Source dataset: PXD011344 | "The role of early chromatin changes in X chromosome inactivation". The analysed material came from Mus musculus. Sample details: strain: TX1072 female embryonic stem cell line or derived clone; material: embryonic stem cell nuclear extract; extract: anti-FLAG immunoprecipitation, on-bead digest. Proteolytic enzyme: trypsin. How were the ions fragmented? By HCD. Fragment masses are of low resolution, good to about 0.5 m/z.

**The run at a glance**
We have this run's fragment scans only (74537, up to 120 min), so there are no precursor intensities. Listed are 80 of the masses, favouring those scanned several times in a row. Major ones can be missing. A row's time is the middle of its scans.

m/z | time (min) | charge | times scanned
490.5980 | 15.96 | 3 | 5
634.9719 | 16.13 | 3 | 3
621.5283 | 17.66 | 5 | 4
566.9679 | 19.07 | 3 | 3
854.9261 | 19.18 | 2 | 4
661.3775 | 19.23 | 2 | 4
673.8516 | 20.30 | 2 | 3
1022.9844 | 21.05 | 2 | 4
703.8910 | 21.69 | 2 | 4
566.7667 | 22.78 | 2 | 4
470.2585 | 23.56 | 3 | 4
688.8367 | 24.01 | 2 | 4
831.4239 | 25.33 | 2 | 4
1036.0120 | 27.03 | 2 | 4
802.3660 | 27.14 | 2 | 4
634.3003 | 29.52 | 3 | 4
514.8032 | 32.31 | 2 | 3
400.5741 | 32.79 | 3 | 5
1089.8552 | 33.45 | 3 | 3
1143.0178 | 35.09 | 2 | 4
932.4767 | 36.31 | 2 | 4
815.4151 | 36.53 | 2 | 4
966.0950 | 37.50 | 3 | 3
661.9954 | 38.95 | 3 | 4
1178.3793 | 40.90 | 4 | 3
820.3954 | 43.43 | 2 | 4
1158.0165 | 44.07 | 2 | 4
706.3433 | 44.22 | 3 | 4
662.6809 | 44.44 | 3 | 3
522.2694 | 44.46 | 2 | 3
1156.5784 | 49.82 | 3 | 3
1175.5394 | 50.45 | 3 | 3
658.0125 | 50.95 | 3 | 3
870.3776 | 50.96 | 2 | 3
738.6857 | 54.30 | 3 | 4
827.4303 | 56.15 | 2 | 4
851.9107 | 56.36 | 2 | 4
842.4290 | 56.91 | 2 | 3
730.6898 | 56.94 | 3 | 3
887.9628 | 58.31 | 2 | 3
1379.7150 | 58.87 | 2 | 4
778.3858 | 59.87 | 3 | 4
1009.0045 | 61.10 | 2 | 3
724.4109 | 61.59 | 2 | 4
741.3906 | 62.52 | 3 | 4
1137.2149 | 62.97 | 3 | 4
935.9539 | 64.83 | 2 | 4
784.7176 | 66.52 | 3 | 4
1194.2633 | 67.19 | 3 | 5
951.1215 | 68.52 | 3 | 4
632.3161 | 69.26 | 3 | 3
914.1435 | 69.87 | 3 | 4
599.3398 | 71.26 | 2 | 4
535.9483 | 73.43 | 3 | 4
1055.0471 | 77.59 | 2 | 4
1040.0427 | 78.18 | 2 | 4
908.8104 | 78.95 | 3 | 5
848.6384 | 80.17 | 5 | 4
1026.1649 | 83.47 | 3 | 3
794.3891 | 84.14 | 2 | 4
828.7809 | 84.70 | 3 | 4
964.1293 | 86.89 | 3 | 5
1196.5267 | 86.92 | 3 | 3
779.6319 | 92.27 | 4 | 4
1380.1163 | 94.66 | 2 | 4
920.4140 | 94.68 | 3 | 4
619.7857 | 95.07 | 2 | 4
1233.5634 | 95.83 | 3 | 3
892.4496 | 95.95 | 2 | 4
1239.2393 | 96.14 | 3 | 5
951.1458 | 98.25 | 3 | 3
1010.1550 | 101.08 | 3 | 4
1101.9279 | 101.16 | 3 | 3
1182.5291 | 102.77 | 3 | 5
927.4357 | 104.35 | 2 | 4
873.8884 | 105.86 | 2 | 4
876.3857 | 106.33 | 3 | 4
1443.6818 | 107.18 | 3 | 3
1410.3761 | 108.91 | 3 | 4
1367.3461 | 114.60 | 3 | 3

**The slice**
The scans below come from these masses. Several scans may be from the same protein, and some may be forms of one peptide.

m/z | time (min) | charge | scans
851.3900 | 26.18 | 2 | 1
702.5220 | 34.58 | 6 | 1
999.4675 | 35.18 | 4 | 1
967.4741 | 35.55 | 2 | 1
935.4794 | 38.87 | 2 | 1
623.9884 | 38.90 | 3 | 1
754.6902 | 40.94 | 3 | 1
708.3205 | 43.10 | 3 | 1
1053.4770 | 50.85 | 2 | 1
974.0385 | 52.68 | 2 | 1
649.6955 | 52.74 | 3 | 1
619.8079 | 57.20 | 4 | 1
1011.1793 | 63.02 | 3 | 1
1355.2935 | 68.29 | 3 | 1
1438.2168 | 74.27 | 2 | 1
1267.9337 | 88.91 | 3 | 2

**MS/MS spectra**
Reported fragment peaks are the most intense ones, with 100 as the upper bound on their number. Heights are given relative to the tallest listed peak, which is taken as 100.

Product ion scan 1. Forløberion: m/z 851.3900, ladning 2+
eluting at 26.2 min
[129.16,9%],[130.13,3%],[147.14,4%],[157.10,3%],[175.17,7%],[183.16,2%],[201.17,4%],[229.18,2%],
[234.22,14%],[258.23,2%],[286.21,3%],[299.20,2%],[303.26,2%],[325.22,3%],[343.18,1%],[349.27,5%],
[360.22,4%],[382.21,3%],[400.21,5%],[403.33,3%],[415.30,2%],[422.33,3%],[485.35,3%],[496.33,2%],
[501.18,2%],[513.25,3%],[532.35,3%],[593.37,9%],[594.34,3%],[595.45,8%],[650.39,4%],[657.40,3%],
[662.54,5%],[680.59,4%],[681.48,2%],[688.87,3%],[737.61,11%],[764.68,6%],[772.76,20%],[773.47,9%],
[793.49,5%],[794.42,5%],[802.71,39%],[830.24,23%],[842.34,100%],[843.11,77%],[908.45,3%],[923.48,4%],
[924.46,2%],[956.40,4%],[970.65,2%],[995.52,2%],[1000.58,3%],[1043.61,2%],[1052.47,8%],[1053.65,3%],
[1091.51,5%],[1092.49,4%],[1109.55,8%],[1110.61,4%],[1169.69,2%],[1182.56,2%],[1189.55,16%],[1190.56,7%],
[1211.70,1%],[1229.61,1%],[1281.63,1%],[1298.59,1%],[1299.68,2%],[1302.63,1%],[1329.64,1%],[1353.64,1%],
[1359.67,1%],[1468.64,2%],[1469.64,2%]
Match: EVNGIHEESNPFDSK
How sure: 99%
From: LIM domain only 7 (Lmo7, E9PYF4)
Assignments: 129.16: y1-18, 147.14: y1, 201.17: a2, 229.18: b2, 234.22: y2, 325.22: b3-18, 343.18: b3, 349.27: y3, 382.21: b4-18, 400.21: b4, 485.35: a5, 513.25: b5, 593.37: y5, 594.34: y5 iso1, 650.39: b6, 680.59: y12(2+), 737.61: y13(2+), 842.34: precursor-18(2+), 908.45: b8, 923.48: y8, 924.46: y8 iso1, 995.52: b9, 1052.47: y9, 1053.65: y9 iso1, 1091.51: b10-18, 1109.55: b10, 1110.61: b10 iso1, 1189.55: y10, 1190.56: y10 iso1, 1353.64: b12, 1468.64: b13, 1469.64: b13 iso1

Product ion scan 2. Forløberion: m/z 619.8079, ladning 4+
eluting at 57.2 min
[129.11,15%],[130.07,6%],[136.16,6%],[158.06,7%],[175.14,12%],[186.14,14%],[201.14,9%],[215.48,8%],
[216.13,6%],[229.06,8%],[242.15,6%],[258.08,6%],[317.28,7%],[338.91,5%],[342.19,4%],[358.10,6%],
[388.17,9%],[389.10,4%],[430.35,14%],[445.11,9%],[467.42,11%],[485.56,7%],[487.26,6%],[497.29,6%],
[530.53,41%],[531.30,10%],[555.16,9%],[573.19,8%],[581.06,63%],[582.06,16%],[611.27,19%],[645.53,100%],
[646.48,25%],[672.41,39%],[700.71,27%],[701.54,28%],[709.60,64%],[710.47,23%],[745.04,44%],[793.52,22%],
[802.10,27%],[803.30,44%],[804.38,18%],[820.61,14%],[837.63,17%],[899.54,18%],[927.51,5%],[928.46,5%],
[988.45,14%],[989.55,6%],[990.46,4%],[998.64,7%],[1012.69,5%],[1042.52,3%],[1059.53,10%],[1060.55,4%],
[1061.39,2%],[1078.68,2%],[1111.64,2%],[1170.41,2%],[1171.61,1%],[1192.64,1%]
Match: KWEEVMANAQETGNLVMDVRR
How sure: 99%
From: LIM domain only 7 (Lmo7, E9PYF4)
Assignments: 175.14: y1, 338.91: y5(2+), 430.35: y3, 445.11: y7(2+), 530.53: b9(2+) or y9(2+), 573.19: b4, 581.06: y10(2+), 645.53: y11(2+), 672.41: b5, 709.60: y12(2+) or b12(2+), 745.04: y13(2+), 802.10: y14(2+), 803.30: b6, 804.38: b6 iso1, 837.63: y15(2+), 988.45: b8, 989.55: b8 iso1, 1059.53: b9 or y9

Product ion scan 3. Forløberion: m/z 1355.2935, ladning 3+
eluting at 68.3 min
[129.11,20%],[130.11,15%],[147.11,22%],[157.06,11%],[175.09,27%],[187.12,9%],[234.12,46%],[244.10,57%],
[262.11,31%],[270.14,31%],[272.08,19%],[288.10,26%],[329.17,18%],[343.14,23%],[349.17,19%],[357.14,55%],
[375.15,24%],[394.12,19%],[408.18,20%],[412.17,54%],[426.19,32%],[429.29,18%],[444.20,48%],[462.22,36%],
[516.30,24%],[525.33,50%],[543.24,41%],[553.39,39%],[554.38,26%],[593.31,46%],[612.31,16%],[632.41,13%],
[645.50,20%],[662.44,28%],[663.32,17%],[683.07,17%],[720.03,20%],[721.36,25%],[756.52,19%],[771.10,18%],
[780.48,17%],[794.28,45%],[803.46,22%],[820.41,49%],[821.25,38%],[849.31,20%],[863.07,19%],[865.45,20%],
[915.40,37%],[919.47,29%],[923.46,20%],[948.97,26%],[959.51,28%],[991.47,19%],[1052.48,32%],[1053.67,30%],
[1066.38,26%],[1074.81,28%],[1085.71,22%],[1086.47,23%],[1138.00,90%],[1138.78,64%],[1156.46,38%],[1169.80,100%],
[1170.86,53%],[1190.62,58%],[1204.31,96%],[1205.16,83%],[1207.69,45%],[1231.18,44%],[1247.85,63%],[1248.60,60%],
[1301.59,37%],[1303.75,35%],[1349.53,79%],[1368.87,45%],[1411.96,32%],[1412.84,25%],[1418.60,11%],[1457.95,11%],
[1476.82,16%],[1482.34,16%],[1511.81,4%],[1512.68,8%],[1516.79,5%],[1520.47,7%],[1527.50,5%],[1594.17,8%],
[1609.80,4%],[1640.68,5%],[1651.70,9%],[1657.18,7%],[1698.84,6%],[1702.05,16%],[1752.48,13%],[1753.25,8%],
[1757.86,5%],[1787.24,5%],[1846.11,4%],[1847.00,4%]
Compared with scan 1, this peptide measures about 2362.09 Da heavier. Shared peaks include scan 1's y1, y2, y3, y5, y8 and y9.
Match: SSSLSVTTDFSESLQSPYTESKEVN(deam)GIHEESNPFDSK
How sure: 60%
Lower-ranked matches: SSSLSVTTDFSESLQ(deam)SPYTESKEVNGIHEESNPFDSK - 5%; SSSLSVTTDFSESLQSPYTESKEVNGIHEESNPFDSK as its M+1 isotope - 5%; other - 30%
From: LIM domain only 7 (Lmo7, E9PYF4), if the peptide is right
Assignments, taking the likeliest candidate: 129.11: y1-18, 147.11: y1, 157.06: b2-18, 175.09: b2, 234.12: y2, 244.10: b3-18, 262.11: b3, 349.17: y3, 357.14: b4-18, 375.15: b4, 444.20: b5-18, 462.22: b5, 543.24: b6-18, 593.31: y5, 662.44: b7, 683.07: y18(3+), 721.36: b14(2+), 771.10: y20(3+), 794.28: y7, 803.46: y21(3+), 923.46: y8, 1052.48: y9, 1074.81: y19(2+), 1156.46: y20(2+), 1190.62: b33(3+), 1204.31: y21(2+), 1247.85: y22(2+), 1349.53: precursor-18(3+), 1368.87: y24(2+), 1411.96: y25(2+), 1476.82: y26(2+), 1520.47: y27(2+), 1594.17: y28(2+), 1651.70: y29(2+), 1702.05: y30(2+), 1752.48: y31(2+)

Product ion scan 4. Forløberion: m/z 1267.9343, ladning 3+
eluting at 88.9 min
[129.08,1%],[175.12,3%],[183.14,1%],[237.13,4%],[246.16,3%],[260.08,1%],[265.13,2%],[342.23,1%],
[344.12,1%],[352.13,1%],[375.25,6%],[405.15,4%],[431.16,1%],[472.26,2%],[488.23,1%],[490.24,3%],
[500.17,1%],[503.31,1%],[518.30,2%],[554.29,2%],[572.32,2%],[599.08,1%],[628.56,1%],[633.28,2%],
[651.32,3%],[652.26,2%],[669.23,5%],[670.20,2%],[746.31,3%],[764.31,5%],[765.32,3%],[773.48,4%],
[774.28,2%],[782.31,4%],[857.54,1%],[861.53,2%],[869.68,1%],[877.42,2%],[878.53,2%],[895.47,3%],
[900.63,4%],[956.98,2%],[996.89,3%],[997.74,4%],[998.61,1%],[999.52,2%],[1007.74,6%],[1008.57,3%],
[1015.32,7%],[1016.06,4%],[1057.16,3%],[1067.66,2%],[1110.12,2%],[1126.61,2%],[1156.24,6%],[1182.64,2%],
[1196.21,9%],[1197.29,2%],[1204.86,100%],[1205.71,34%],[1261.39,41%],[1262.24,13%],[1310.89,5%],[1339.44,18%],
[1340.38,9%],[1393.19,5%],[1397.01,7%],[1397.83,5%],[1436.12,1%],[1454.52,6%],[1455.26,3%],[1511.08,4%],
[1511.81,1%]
Match: TYSSDDILDDGVLPPTVTLSETSYQSERLEDEAR
How sure: 99%
From: LIM domain only 7 (Lmo7, E9PYF4)
Assignments: 175.12: y1, 237.13: a2, 246.16: y2, 265.13: b2, 375.25: y3, 490.24: y4, 651.32: b6-18, 652.26: b6-18 iso1, 669.23: b6, 670.20: b6 iso1, 764.31: b7-18, 765.32: b7-18 iso1, 782.31: b7, 877.42: b8-18, 895.47: b8, 900.63: y15(2+), 956.98: y16(2+), 1057.16: y18(2+), 1110.12: b21(2+), 1156.24: y20(2+), 1182.64: b11, 1204.86: y21(2+), 1261.39: y22(2+), 1310.89: y23(2+), 1339.44: y24(2+), 1393.19: b26(2+), 1397.01: y25(2+), 1454.52: y26(2+), 1511.08: y27(2+)

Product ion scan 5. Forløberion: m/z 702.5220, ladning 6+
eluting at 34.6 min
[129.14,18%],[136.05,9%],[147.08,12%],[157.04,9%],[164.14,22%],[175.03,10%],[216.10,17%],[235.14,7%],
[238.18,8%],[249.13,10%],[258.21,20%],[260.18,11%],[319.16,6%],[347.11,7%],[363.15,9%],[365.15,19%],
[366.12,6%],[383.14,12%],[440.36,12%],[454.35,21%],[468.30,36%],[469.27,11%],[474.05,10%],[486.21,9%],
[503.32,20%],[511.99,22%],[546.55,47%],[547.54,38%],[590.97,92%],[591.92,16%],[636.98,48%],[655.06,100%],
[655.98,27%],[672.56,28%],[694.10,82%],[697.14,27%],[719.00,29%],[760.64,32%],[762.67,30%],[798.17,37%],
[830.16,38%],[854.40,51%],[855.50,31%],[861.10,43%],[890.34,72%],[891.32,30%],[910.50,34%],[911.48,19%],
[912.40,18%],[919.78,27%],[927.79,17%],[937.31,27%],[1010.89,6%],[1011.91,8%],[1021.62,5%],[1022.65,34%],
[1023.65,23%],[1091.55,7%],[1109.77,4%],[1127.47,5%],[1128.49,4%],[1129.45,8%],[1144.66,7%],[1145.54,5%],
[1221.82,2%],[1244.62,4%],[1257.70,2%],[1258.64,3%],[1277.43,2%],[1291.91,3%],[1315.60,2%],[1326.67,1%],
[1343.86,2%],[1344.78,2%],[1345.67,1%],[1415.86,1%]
Match: RTPLPSEEPHQASLSSTLQRPSSLSSQQSWSTRAESTR
How sure: 99%
From: LIM domain only 7 (Lmo7, E9PYF4)
Assignments: 129.14: a1, 157.04: y1-18, 175.03: y1, 258.21: b2, 363.15: y3, 440.36: a4, 454.35: y8(2+), 468.30: b4, 469.27: b4 iso1, 590.97: y10(2+), 636.98: b11(2+), 655.06: y11(2+), 672.56: b12(2+), 719.00: y12(2+), 760.64: y20(3+), 762.67: y13(2+), 798.17: y21(3+), 830.16: b23(3+), 861.10: y23(3+), 910.50: b8, 911.48: b8 iso1, 927.79: y25(3+), 1010.89: b28(3+), 1021.62: b19-18(2+), 1127.47: b10-17, 1128.49: b10-17 iso1, 1144.66: b10, 1145.54: b10 iso1, 1291.91: b24-18(2+)

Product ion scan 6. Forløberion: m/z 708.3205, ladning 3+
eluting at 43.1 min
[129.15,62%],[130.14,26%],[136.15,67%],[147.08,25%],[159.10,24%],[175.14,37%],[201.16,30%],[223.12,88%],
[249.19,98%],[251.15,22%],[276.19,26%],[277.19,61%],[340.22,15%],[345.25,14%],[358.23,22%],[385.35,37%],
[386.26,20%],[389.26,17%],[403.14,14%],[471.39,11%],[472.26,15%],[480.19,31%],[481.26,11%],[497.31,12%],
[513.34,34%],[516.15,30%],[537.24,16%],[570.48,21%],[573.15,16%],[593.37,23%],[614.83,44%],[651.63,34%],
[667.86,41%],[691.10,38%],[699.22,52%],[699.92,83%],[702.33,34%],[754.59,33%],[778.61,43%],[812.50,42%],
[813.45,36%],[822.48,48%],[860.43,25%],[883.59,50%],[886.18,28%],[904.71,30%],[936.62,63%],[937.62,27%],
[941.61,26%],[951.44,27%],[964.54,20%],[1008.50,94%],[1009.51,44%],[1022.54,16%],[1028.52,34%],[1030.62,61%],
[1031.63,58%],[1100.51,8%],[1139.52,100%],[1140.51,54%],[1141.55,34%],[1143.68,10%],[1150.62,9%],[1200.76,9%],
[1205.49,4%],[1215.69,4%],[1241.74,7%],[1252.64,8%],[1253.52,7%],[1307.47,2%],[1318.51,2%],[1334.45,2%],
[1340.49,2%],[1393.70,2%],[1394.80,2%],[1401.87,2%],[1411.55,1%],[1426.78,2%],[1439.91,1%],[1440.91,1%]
Match: SYTM(ox)DDGWKYNGDVEVVK as its M+1 isotope
How sure: 99%
From: LIM domain only 7 (Lmo7, E9PYF4)
Assignments: 129.15: y1-18, 136.15: Imm-Y, 147.08: y1, 159.10: Imm-W, 223.12: a2, 251.15: b2, 345.25: y3, 573.15: y5, 702.33: precursor-18(3+), 812.50: y14(2+), 886.18: y15(2+), 936.62: y16(2+), 1022.54: y9, 1100.51: b9, 1150.62: y10, 1393.70: y12, 1394.80: y12 iso1

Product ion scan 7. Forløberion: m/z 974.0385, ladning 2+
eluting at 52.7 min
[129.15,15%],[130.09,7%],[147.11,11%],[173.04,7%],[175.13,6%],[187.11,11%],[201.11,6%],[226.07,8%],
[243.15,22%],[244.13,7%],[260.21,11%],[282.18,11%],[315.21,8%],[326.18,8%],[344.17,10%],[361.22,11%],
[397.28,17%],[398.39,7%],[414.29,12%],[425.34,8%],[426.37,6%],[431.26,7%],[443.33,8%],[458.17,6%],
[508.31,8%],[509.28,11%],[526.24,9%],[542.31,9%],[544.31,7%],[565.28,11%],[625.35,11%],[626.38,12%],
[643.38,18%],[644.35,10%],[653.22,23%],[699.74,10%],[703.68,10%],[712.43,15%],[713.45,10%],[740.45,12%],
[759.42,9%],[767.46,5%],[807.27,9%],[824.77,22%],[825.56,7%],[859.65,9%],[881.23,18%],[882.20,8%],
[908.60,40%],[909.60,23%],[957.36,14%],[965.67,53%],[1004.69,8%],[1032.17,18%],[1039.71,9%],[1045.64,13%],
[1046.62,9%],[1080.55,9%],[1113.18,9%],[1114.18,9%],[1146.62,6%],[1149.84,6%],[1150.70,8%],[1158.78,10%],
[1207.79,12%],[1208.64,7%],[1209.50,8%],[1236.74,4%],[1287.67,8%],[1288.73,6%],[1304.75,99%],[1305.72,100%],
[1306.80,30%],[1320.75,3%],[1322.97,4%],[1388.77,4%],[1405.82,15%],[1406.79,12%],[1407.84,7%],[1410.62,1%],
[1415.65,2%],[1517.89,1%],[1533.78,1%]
Match: VSINQTPGNKPVFGFTIK
How sure: 99%
From: LIM domain only 7 (Lmo7, E9PYF4)
Assignments: 129.15: y1-18, 147.11: y1, 187.11: b2, 243.15: y2-17, 260.21: y2, 282.18: b3-18, 344.17: y3-17, 361.22: y3, 397.28: b4-17, 414.29: b4, 508.31: y4, 542.31: b5, 565.28: y5, 625.35: b6-18, 626.38: b6-17, 643.38: b6, 703.68: y13(2+), 712.43: y6, 740.45: b7, 767.46: y14(2+), 824.77: y15(2+), 881.23: y16(2+), 908.60: y8, 909.60: y8 iso1, 1039.71: b10, 1150.70: y10, 1207.79: y11, 1208.64: y11 iso1, 1304.75: y12, 1305.72: y12 iso1, 1388.77: y13-17, 1405.82: y13, 1406.79: y13 iso1, 1533.78: y14

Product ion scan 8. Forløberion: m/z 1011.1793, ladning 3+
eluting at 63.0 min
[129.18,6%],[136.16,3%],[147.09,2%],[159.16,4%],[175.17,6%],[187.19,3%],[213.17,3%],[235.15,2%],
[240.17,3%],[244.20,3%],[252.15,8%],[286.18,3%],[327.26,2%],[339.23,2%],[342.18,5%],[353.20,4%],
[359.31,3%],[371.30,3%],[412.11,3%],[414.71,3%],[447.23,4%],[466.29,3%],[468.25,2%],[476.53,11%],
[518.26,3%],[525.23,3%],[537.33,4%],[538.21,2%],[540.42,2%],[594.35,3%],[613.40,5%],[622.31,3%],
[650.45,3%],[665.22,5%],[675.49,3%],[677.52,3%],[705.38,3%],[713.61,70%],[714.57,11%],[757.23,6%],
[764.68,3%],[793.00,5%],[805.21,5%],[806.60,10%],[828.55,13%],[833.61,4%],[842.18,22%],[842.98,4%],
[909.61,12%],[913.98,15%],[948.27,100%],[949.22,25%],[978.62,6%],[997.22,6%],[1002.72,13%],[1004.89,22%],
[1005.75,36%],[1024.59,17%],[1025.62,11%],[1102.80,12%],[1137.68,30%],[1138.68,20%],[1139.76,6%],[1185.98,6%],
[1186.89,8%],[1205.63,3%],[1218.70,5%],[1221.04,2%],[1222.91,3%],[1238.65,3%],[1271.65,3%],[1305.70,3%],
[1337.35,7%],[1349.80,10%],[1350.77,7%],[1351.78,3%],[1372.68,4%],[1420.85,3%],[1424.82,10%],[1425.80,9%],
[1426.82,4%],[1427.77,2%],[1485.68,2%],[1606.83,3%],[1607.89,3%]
Match: RRSQFFEQGSSDSVAPDLPVPTLSAPSR
How sure: 90%
From: LIM domain only 7 (Lmo7, E9PYF4)
Assignments: 129.18: a1, 175.17: y1, 244.20: y2-18, 359.31: y3, 476.53: b7(2+), 540.42: b8(2+), 613.40: y6-17, 713.61: b12(2+), 806.60: b14(2+), 828.55: y8, 842.18: b15(2+), 909.61: y9-18, 948.27: b17(2+), 1024.59: y10, 1025.62: y10 iso1, 1102.80: b20(2+), 1137.68: y11, 1138.68: y11 iso1, 1205.63: b10-18, 1337.35: b25(2+), 1349.80: y13, 1350.77: y13 iso1, 1420.85: y14

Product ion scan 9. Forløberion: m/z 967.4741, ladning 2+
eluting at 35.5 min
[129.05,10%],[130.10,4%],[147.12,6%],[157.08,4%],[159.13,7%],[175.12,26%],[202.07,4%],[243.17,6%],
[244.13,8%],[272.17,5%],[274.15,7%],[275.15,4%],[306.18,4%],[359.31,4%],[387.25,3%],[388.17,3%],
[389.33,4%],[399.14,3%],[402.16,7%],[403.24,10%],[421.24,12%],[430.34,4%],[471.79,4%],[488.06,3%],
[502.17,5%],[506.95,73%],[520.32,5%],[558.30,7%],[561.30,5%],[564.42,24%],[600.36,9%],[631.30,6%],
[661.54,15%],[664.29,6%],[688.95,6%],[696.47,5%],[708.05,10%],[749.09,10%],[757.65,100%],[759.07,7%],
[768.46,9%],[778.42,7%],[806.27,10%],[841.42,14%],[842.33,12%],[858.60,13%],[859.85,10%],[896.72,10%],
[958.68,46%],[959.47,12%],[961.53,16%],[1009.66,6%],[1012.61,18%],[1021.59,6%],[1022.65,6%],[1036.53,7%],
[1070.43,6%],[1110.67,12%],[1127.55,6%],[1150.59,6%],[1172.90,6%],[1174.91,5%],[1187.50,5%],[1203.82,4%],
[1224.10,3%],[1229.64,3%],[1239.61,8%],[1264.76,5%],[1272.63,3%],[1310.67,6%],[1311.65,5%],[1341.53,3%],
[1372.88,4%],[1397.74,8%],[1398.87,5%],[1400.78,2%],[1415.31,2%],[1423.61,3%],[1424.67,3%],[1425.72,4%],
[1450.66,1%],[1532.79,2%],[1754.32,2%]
Match: SMSDVSAEDVQNLRQVR
How sure: 99%
From: LIM domain only 7 (Lmo7, E9PYF4)
Assignments: 157.08: y1-18, 175.12: y1, 274.15: y2, 306.18: b3, 402.16: y3, 403.24: b4-18, 421.24: b4, 502.17: b5-18, 506.95: y8(2+), 520.32: b5, 558.30: y4, 564.42: y9(2+), 708.05: y12(2+), 757.65: y13(2+), 768.46: y6-17, 858.60: y15(2+), 958.68: precursor-18(2+), 1012.61: y8, 1021.59: b10, 1110.67: y9-17, 1127.55: y9, 1239.61: y10-17, 1310.67: y11-17, 1311.65: y11-17 iso1, 1397.74: y12-17, 1398.87: y12-17 iso1, 1532.79: b14

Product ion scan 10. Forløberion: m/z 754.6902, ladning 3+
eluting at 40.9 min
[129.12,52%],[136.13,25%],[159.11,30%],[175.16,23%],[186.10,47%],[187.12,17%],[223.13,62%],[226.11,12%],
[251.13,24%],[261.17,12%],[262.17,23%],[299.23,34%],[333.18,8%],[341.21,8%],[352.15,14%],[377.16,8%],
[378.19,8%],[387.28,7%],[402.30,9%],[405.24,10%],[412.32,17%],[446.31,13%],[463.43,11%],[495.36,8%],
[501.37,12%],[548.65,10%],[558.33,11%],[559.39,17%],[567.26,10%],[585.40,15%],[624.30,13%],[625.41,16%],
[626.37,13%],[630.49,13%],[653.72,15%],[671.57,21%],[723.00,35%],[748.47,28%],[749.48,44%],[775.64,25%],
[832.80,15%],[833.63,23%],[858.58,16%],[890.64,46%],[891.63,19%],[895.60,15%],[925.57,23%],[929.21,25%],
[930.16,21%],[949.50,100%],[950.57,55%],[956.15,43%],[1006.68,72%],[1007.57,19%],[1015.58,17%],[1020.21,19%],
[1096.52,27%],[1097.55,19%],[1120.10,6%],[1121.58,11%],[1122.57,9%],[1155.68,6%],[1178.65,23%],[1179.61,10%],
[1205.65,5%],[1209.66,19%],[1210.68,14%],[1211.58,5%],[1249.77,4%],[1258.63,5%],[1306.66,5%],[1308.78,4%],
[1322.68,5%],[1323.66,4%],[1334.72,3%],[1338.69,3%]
Match: SYTMDDGWKYNGDVEVVKR
How sure: 99%
From: LIM domain only 7 (Lmo7, E9PYF4)
Assignments: 136.13: Imm-Y, 159.11: Imm-W, 175.16: y1, 223.13: a2, 251.13: b2, 352.15: b3, 402.30: y3, 501.37: y4, 624.30: b10(2+), 630.49: y5, 671.57: y17(3+), 775.64: y13(2+), 832.80: y14(2+), 890.64: y15(2+), 956.15: y16(2+), 1006.68: y17(2+), 1015.58: y9, 1178.65: y10, 1179.61: y10 iso1, 1306.66: y11

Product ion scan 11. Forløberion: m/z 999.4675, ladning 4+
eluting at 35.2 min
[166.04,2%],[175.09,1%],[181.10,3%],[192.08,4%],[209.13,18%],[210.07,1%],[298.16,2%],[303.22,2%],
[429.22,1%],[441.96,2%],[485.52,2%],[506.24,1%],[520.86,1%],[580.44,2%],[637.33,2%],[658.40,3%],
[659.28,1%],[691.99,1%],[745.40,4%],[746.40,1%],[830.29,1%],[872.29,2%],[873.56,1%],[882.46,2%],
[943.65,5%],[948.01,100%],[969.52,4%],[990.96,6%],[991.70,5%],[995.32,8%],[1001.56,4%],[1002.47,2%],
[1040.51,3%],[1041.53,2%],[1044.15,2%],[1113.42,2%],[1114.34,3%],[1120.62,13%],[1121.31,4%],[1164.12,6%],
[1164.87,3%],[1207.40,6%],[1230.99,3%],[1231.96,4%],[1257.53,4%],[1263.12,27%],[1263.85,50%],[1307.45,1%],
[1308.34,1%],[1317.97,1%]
Match: AHPAEMPKEDSTTFANREDSVVAETQLASHSPEEQR
How sure: 90%
From: LIM domain only 7 (Lmo7, E9PYF4)
Assignments: 181.10: a2, 192.08: b2-17, 209.13: b2, 303.22: y2, 506.24: b5, 637.33: b6, 658.40: y5, 659.28: y5 iso1, 745.40: y6, 746.40: y6 iso1, 882.46: y7, 948.01: b26(3+), 969.52: y8, 995.32: precursor-18(4+), 1040.51: y9, 1041.53: y9 iso1, 1120.62: y30(3+), 1164.12: y31(3+), 1207.40: b22(2+), 1263.12: y34(3+)

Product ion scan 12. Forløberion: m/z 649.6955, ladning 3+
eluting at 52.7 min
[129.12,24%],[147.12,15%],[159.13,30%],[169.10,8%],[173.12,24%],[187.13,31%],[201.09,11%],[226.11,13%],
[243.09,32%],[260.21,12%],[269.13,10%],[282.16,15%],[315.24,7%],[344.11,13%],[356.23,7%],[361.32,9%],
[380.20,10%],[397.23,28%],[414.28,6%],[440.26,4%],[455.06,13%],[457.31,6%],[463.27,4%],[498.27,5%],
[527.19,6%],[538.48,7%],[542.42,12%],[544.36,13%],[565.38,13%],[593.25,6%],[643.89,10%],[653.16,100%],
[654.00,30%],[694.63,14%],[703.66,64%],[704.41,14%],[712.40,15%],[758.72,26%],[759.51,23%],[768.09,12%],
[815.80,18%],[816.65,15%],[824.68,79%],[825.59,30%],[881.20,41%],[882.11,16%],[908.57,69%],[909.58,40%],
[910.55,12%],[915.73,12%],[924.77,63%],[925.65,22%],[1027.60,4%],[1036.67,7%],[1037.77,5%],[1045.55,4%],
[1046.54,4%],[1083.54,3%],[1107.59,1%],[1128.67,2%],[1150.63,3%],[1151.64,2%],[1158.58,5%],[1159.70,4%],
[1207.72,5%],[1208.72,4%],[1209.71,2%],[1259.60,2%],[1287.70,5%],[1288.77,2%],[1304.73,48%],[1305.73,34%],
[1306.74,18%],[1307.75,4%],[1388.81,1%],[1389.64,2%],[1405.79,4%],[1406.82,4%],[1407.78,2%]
Same neutral mass as scan 7, at another charge and at about the same time. The peaks in common include that scan's y8, y10, y11, y12, y13, y13(2+), y15(2+) and y16(2+).
Match: VSINQTPGNKPVFGFTIK
How sure: 99%
From: LIM domain only 7 (Lmo7, E9PYF4)
Assignments: 129.12: y1-18, 147.12: y1, 159.13: a2, 169.10: b2-18, 187.13: b2, 243.09: y2-17, 260.21: y2, 282.16: b3-18, 344.11: y3-17, 361.32: y3, 414.28: b4, 455.06: y8(2+), 542.42: b5, 565.38: y5, 653.16: y12(2+), 703.66: y13(2+), 712.40: y6, 824.68: y15(2+), 881.20: y16(2+), 908.57: y8, 909.58: y8 iso1, 915.73: y17-18(2+), 924.77: y17(2+), 1036.67: y9, 1037.77: y9 iso1, 1150.63: y10, 1151.64: y10 iso1, 1207.72: y11, 1208.72: y11 iso1, 1287.70: y12-17, 1288.77: y12-17 iso1, 1304.73: y12, 1305.73: y12 iso1, 1405.79: y13, 1406.82: y13 iso1

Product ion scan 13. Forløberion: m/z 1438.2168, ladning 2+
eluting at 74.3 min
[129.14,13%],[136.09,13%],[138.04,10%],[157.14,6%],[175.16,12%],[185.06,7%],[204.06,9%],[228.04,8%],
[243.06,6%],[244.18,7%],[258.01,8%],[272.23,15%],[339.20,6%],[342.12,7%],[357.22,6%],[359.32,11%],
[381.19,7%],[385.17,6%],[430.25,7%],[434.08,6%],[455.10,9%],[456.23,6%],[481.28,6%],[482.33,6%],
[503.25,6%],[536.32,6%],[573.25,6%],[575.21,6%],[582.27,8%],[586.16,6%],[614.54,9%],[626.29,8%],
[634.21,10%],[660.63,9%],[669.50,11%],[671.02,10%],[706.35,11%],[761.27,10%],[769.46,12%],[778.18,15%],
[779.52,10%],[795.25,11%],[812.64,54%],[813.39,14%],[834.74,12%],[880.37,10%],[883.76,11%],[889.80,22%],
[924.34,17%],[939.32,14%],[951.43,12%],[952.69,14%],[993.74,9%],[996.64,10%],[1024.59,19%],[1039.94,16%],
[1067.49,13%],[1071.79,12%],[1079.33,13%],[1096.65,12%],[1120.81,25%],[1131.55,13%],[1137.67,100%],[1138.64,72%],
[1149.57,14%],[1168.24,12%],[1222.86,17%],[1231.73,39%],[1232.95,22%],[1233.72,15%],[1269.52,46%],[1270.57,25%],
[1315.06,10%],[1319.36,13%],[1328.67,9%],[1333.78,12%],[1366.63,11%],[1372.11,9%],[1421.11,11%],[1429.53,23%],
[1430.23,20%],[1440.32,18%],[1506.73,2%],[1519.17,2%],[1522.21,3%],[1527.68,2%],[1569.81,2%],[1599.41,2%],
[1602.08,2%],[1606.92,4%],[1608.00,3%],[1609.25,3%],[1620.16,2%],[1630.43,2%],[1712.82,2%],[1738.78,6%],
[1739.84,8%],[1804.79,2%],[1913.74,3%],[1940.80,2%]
Against scan 8, the neutral mass is about 156.10 Da lighter. The peaks in common include scan 8's y1, y3, y10 and y11.
Match: RSQFFEQGSSDSVAPDLPVPTLSAPSR
How sure: 90%
From: LIM domain only 7 (Lmo7, E9PYF4)
Assignments: 129.14: a1, 157.14: y1-18, 175.16: y1, 342.12: y3-17, 359.32: y3, 430.25: y4, 778.18: b6-17, 795.25: b6, 812.64: b15(2+), 1024.59: y10, 1067.49: b9, 1096.65: y22-18(2+), 1137.67: y11, 1138.64: y11 iso1, 1269.52: b11, 1270.57: b11 iso1, 1328.67: a12, 1429.53: precursor-18(2+), 1606.92: y16, 1608.00: y16 iso1, 1738.78: b16, 1739.84: b16 iso1

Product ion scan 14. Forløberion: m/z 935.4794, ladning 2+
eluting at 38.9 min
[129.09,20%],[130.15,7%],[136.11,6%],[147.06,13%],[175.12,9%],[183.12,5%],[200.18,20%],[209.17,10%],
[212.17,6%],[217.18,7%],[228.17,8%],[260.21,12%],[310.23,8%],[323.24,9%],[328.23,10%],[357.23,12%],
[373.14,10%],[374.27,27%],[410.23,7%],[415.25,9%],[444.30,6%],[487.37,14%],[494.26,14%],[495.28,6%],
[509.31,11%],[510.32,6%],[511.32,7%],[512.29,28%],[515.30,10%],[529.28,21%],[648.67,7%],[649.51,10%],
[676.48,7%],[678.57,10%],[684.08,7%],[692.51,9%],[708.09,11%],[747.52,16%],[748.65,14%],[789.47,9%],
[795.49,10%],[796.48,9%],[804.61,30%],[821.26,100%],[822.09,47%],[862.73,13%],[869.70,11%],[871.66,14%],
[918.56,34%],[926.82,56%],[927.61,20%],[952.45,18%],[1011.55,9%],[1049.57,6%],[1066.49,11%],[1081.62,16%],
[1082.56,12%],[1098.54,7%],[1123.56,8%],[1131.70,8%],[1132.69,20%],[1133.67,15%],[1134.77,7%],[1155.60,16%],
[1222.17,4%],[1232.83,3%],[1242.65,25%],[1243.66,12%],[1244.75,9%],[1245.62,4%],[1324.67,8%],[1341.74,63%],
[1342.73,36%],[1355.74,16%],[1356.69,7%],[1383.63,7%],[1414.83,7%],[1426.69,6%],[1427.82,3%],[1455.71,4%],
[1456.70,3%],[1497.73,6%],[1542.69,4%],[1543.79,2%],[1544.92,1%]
Match: KAQSNPYYNGPYLNLK
How sure: 99%
From: LIM domain only 7 (Lmo7, E9PYF4)
Assignments: 129.09: y1-18, 136.11: Imm-Y, 147.06: y1, 183.12: b2-17, 200.18: b2, 260.21: y2, 310.23: b3-18, 328.23: b3, 357.23: y3-17, 374.27: y3, 415.25: b4, 487.37: y4, 511.32: b5-18, 512.29: b5-17, 529.28: b5, 692.51: b12(2+), 747.52: y6, 789.47: b7, 804.61: y7, 871.66: y15(2+), 918.56: y8, 926.82: precursor-18(2+), 952.45: b8, 1049.57: b9-17, 1066.49: b9, 1081.62: y9, 1082.56: y9 iso1, 1123.56: b10, 1324.67: y11-17, 1341.74: y11, 1342.73: y11 iso1, 1383.63: b12, 1455.71: y12, 1456.70: y12 iso1, 1542.69: y13, 1543.79: y13 iso1

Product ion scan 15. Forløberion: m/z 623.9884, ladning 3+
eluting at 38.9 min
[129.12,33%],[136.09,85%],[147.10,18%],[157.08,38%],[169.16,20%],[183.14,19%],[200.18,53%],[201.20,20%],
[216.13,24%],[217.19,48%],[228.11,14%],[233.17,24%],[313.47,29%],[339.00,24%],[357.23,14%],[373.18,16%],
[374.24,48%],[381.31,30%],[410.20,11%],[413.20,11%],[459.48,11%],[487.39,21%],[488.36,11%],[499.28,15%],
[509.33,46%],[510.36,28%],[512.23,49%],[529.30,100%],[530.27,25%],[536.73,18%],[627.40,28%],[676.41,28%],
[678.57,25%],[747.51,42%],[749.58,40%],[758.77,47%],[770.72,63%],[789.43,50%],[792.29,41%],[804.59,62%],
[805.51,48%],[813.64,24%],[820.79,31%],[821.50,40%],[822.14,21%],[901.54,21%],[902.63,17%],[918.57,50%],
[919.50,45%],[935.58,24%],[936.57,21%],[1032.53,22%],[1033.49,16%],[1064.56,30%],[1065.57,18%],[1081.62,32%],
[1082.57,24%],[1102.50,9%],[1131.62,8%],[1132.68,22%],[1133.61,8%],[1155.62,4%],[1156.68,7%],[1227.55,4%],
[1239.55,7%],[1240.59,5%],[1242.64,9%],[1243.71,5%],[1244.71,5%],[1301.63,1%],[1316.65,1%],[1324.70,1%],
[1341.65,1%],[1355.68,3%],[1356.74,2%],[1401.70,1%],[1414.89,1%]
The same neutral mass as scan 14, at another charge and at about the same time. Shared peaks include scan 14's y1, y3, y4, y6, y7, y8, y9 and y11.
Match: KAQSNPYYNGPYLNLK
How sure: 99%
From: LIM domain only 7 (Lmo7, E9PYF4)
Assignments: 129.12: y1-18, 136.09: Imm-Y, 147.10: y1, 183.14: b2-17, 200.18: b2, 357.23: y3-17, 374.24: y3, 487.39: y4, 529.30: b5, 530.27: b5 iso1, 747.51: y6, 789.43: b7, 804.59: y7, 901.54: y8-17, 918.57: y8, 1064.56: y9-17, 1065.57: y9-17 iso1, 1081.62: y9, 1082.57: y9 iso1, 1227.55: y10-17, 1244.71: y10, 1341.65: y11, 1355.68: a12

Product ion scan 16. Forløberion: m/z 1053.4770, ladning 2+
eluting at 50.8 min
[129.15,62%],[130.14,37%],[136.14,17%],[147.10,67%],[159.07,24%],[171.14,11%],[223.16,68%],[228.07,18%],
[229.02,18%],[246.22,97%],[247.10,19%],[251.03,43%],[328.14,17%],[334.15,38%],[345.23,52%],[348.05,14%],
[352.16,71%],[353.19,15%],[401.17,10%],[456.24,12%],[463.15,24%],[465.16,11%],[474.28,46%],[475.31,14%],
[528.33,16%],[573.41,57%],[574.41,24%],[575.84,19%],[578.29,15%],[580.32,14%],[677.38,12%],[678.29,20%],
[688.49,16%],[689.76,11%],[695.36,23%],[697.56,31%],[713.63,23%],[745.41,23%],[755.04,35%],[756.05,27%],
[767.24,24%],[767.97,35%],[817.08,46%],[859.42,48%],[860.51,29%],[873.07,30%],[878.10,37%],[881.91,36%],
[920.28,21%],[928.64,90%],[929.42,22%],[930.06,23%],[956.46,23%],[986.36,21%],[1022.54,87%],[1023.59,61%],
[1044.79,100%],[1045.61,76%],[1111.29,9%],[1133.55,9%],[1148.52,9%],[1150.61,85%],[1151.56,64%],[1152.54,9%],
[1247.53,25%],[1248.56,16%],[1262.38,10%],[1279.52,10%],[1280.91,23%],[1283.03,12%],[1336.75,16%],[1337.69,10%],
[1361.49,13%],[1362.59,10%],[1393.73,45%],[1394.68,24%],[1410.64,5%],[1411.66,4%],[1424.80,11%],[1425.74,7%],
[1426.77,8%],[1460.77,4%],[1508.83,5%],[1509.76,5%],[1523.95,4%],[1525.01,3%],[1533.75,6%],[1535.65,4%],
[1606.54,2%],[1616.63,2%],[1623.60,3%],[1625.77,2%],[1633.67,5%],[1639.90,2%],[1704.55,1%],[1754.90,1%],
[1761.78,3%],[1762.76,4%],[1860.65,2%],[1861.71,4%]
Relative to scan 10, the neutral mass is about 156.11 Da lighter. Shared peaks include scan 10's b2 and b3. Moved by the same mass: that scan's y3 to 246.22 (y2 here), y4 to 345.23 (y3 here), y5 to 474.28 (y4 here), y9 to 859.42 (y8 here), y10 to 1022.54 (y9 here).
Match: SYTMDDGWKYNGDVEVVK
How sure: 99%
From: LIM domain only 7 (Lmo7, E9PYF4)
Assignments: 129.15: y1-18, 136.14: Imm-Y, 147.10: y1, 159.07: Imm-W, 223.16: a2, 228.07: y2-18, 246.22: y2, 251.03: b2, 328.14: y3-17, 334.15: b3-18, 345.23: y3, 352.16: b3, 353.19: b3 iso1, 456.24: y4-18, 465.16: b4-18, 474.28: y4, 475.31: y4 iso1, 573.41: y5, 574.41: y5 iso1, 575.84: y10(2+), 580.32: b5-18, 688.49: y6 or y12-18(2+), 695.36: b6-18, 697.56: y12(2+), 745.41: y7, 755.04: y13(2+), 817.08: b14(2+), 859.42: y8, 860.51: y8 iso1, 878.10: y15(2+), 928.64: y16(2+), 956.46: b8, 1022.54: y9, 1023.59: y9 iso1, 1044.79: precursor-18(2+), 1133.55: y10-17, 1150.61: y10, 1151.56: y10 iso1, 1247.53: b10, 1248.56: b10 iso1, 1336.75: y11, 1337.69: y11 iso1, 1361.49: b11, 1362.59: b11 iso1, 1393.73: y12, 1394.68: y12 iso1, 1508.83: y13, 1509.76: y13 iso1, 1533.75: b13, 1754.90: y15, 1761.78: b15, 1860.65: b16

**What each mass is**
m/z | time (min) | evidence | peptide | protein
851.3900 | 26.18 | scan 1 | EVNGIHEESNPFDSK | Lmo7
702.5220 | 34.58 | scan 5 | RTPLPSEEPHQASLSSTLQRPSSLSSQQSWSTRAESTR | Lmo7
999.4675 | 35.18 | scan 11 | AHPAEMPKEDSTTFANREDSVVAETQLASHSPEEQR | Lmo7
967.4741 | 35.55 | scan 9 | SMSDVSAEDVQNLRQVR | Lmo7
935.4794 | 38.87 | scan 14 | KAQSNPYYNGPYLNLK | Lmo7
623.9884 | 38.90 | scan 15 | KAQSNPYYNGPYLNLK | Lmo7
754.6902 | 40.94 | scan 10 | SYTMDDGWKYNGDVEVVKR | Lmo7
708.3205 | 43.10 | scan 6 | SYTM(ox)DDGWKYNGDVEVVK as its M+1 isotope | Lmo7
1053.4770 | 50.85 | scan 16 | SYTMDDGWKYNGDVEVVK | Lmo7
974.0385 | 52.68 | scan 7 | VSINQTPGNKPVFGFTIK | Lmo7
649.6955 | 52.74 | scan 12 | VSINQTPGNKPVFGFTIK | Lmo7
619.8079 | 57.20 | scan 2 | KWEEVMANAQETGNLVMDVRR | Lmo7
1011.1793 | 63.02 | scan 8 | RRSQFFEQGSSDSVAPDLPVPTLSAPSR | Lmo7
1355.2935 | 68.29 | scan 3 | SSSLSVTTDFSESLQSPYTESKEVN(deam)GIHEESNPFDSK (uncertain) | Lmo7, if the peptide is right
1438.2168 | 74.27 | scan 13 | RSQFFEQGSSDSVAPDLPVPTLSAPSR | Lmo7
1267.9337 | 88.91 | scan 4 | TYSSDDILDDGVLPPTVTLSETSYQSERLEDEAR | Lmo7

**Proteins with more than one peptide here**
- Scans 1, 2, 4, 5, 6, 7, 8, 9, 10, 11, 12, 13, 14, 15 and 16: 12 peptides of LIM domain only 7 (Lmo7, E9PYF4). These scans cover residues 127-142, 652-668, 749-818, 849-886, 925-943, 1037-1054, 1097-1117, 1163-1177 and 1189-1216 of its 1699 residues. Scan 3 may belong here too.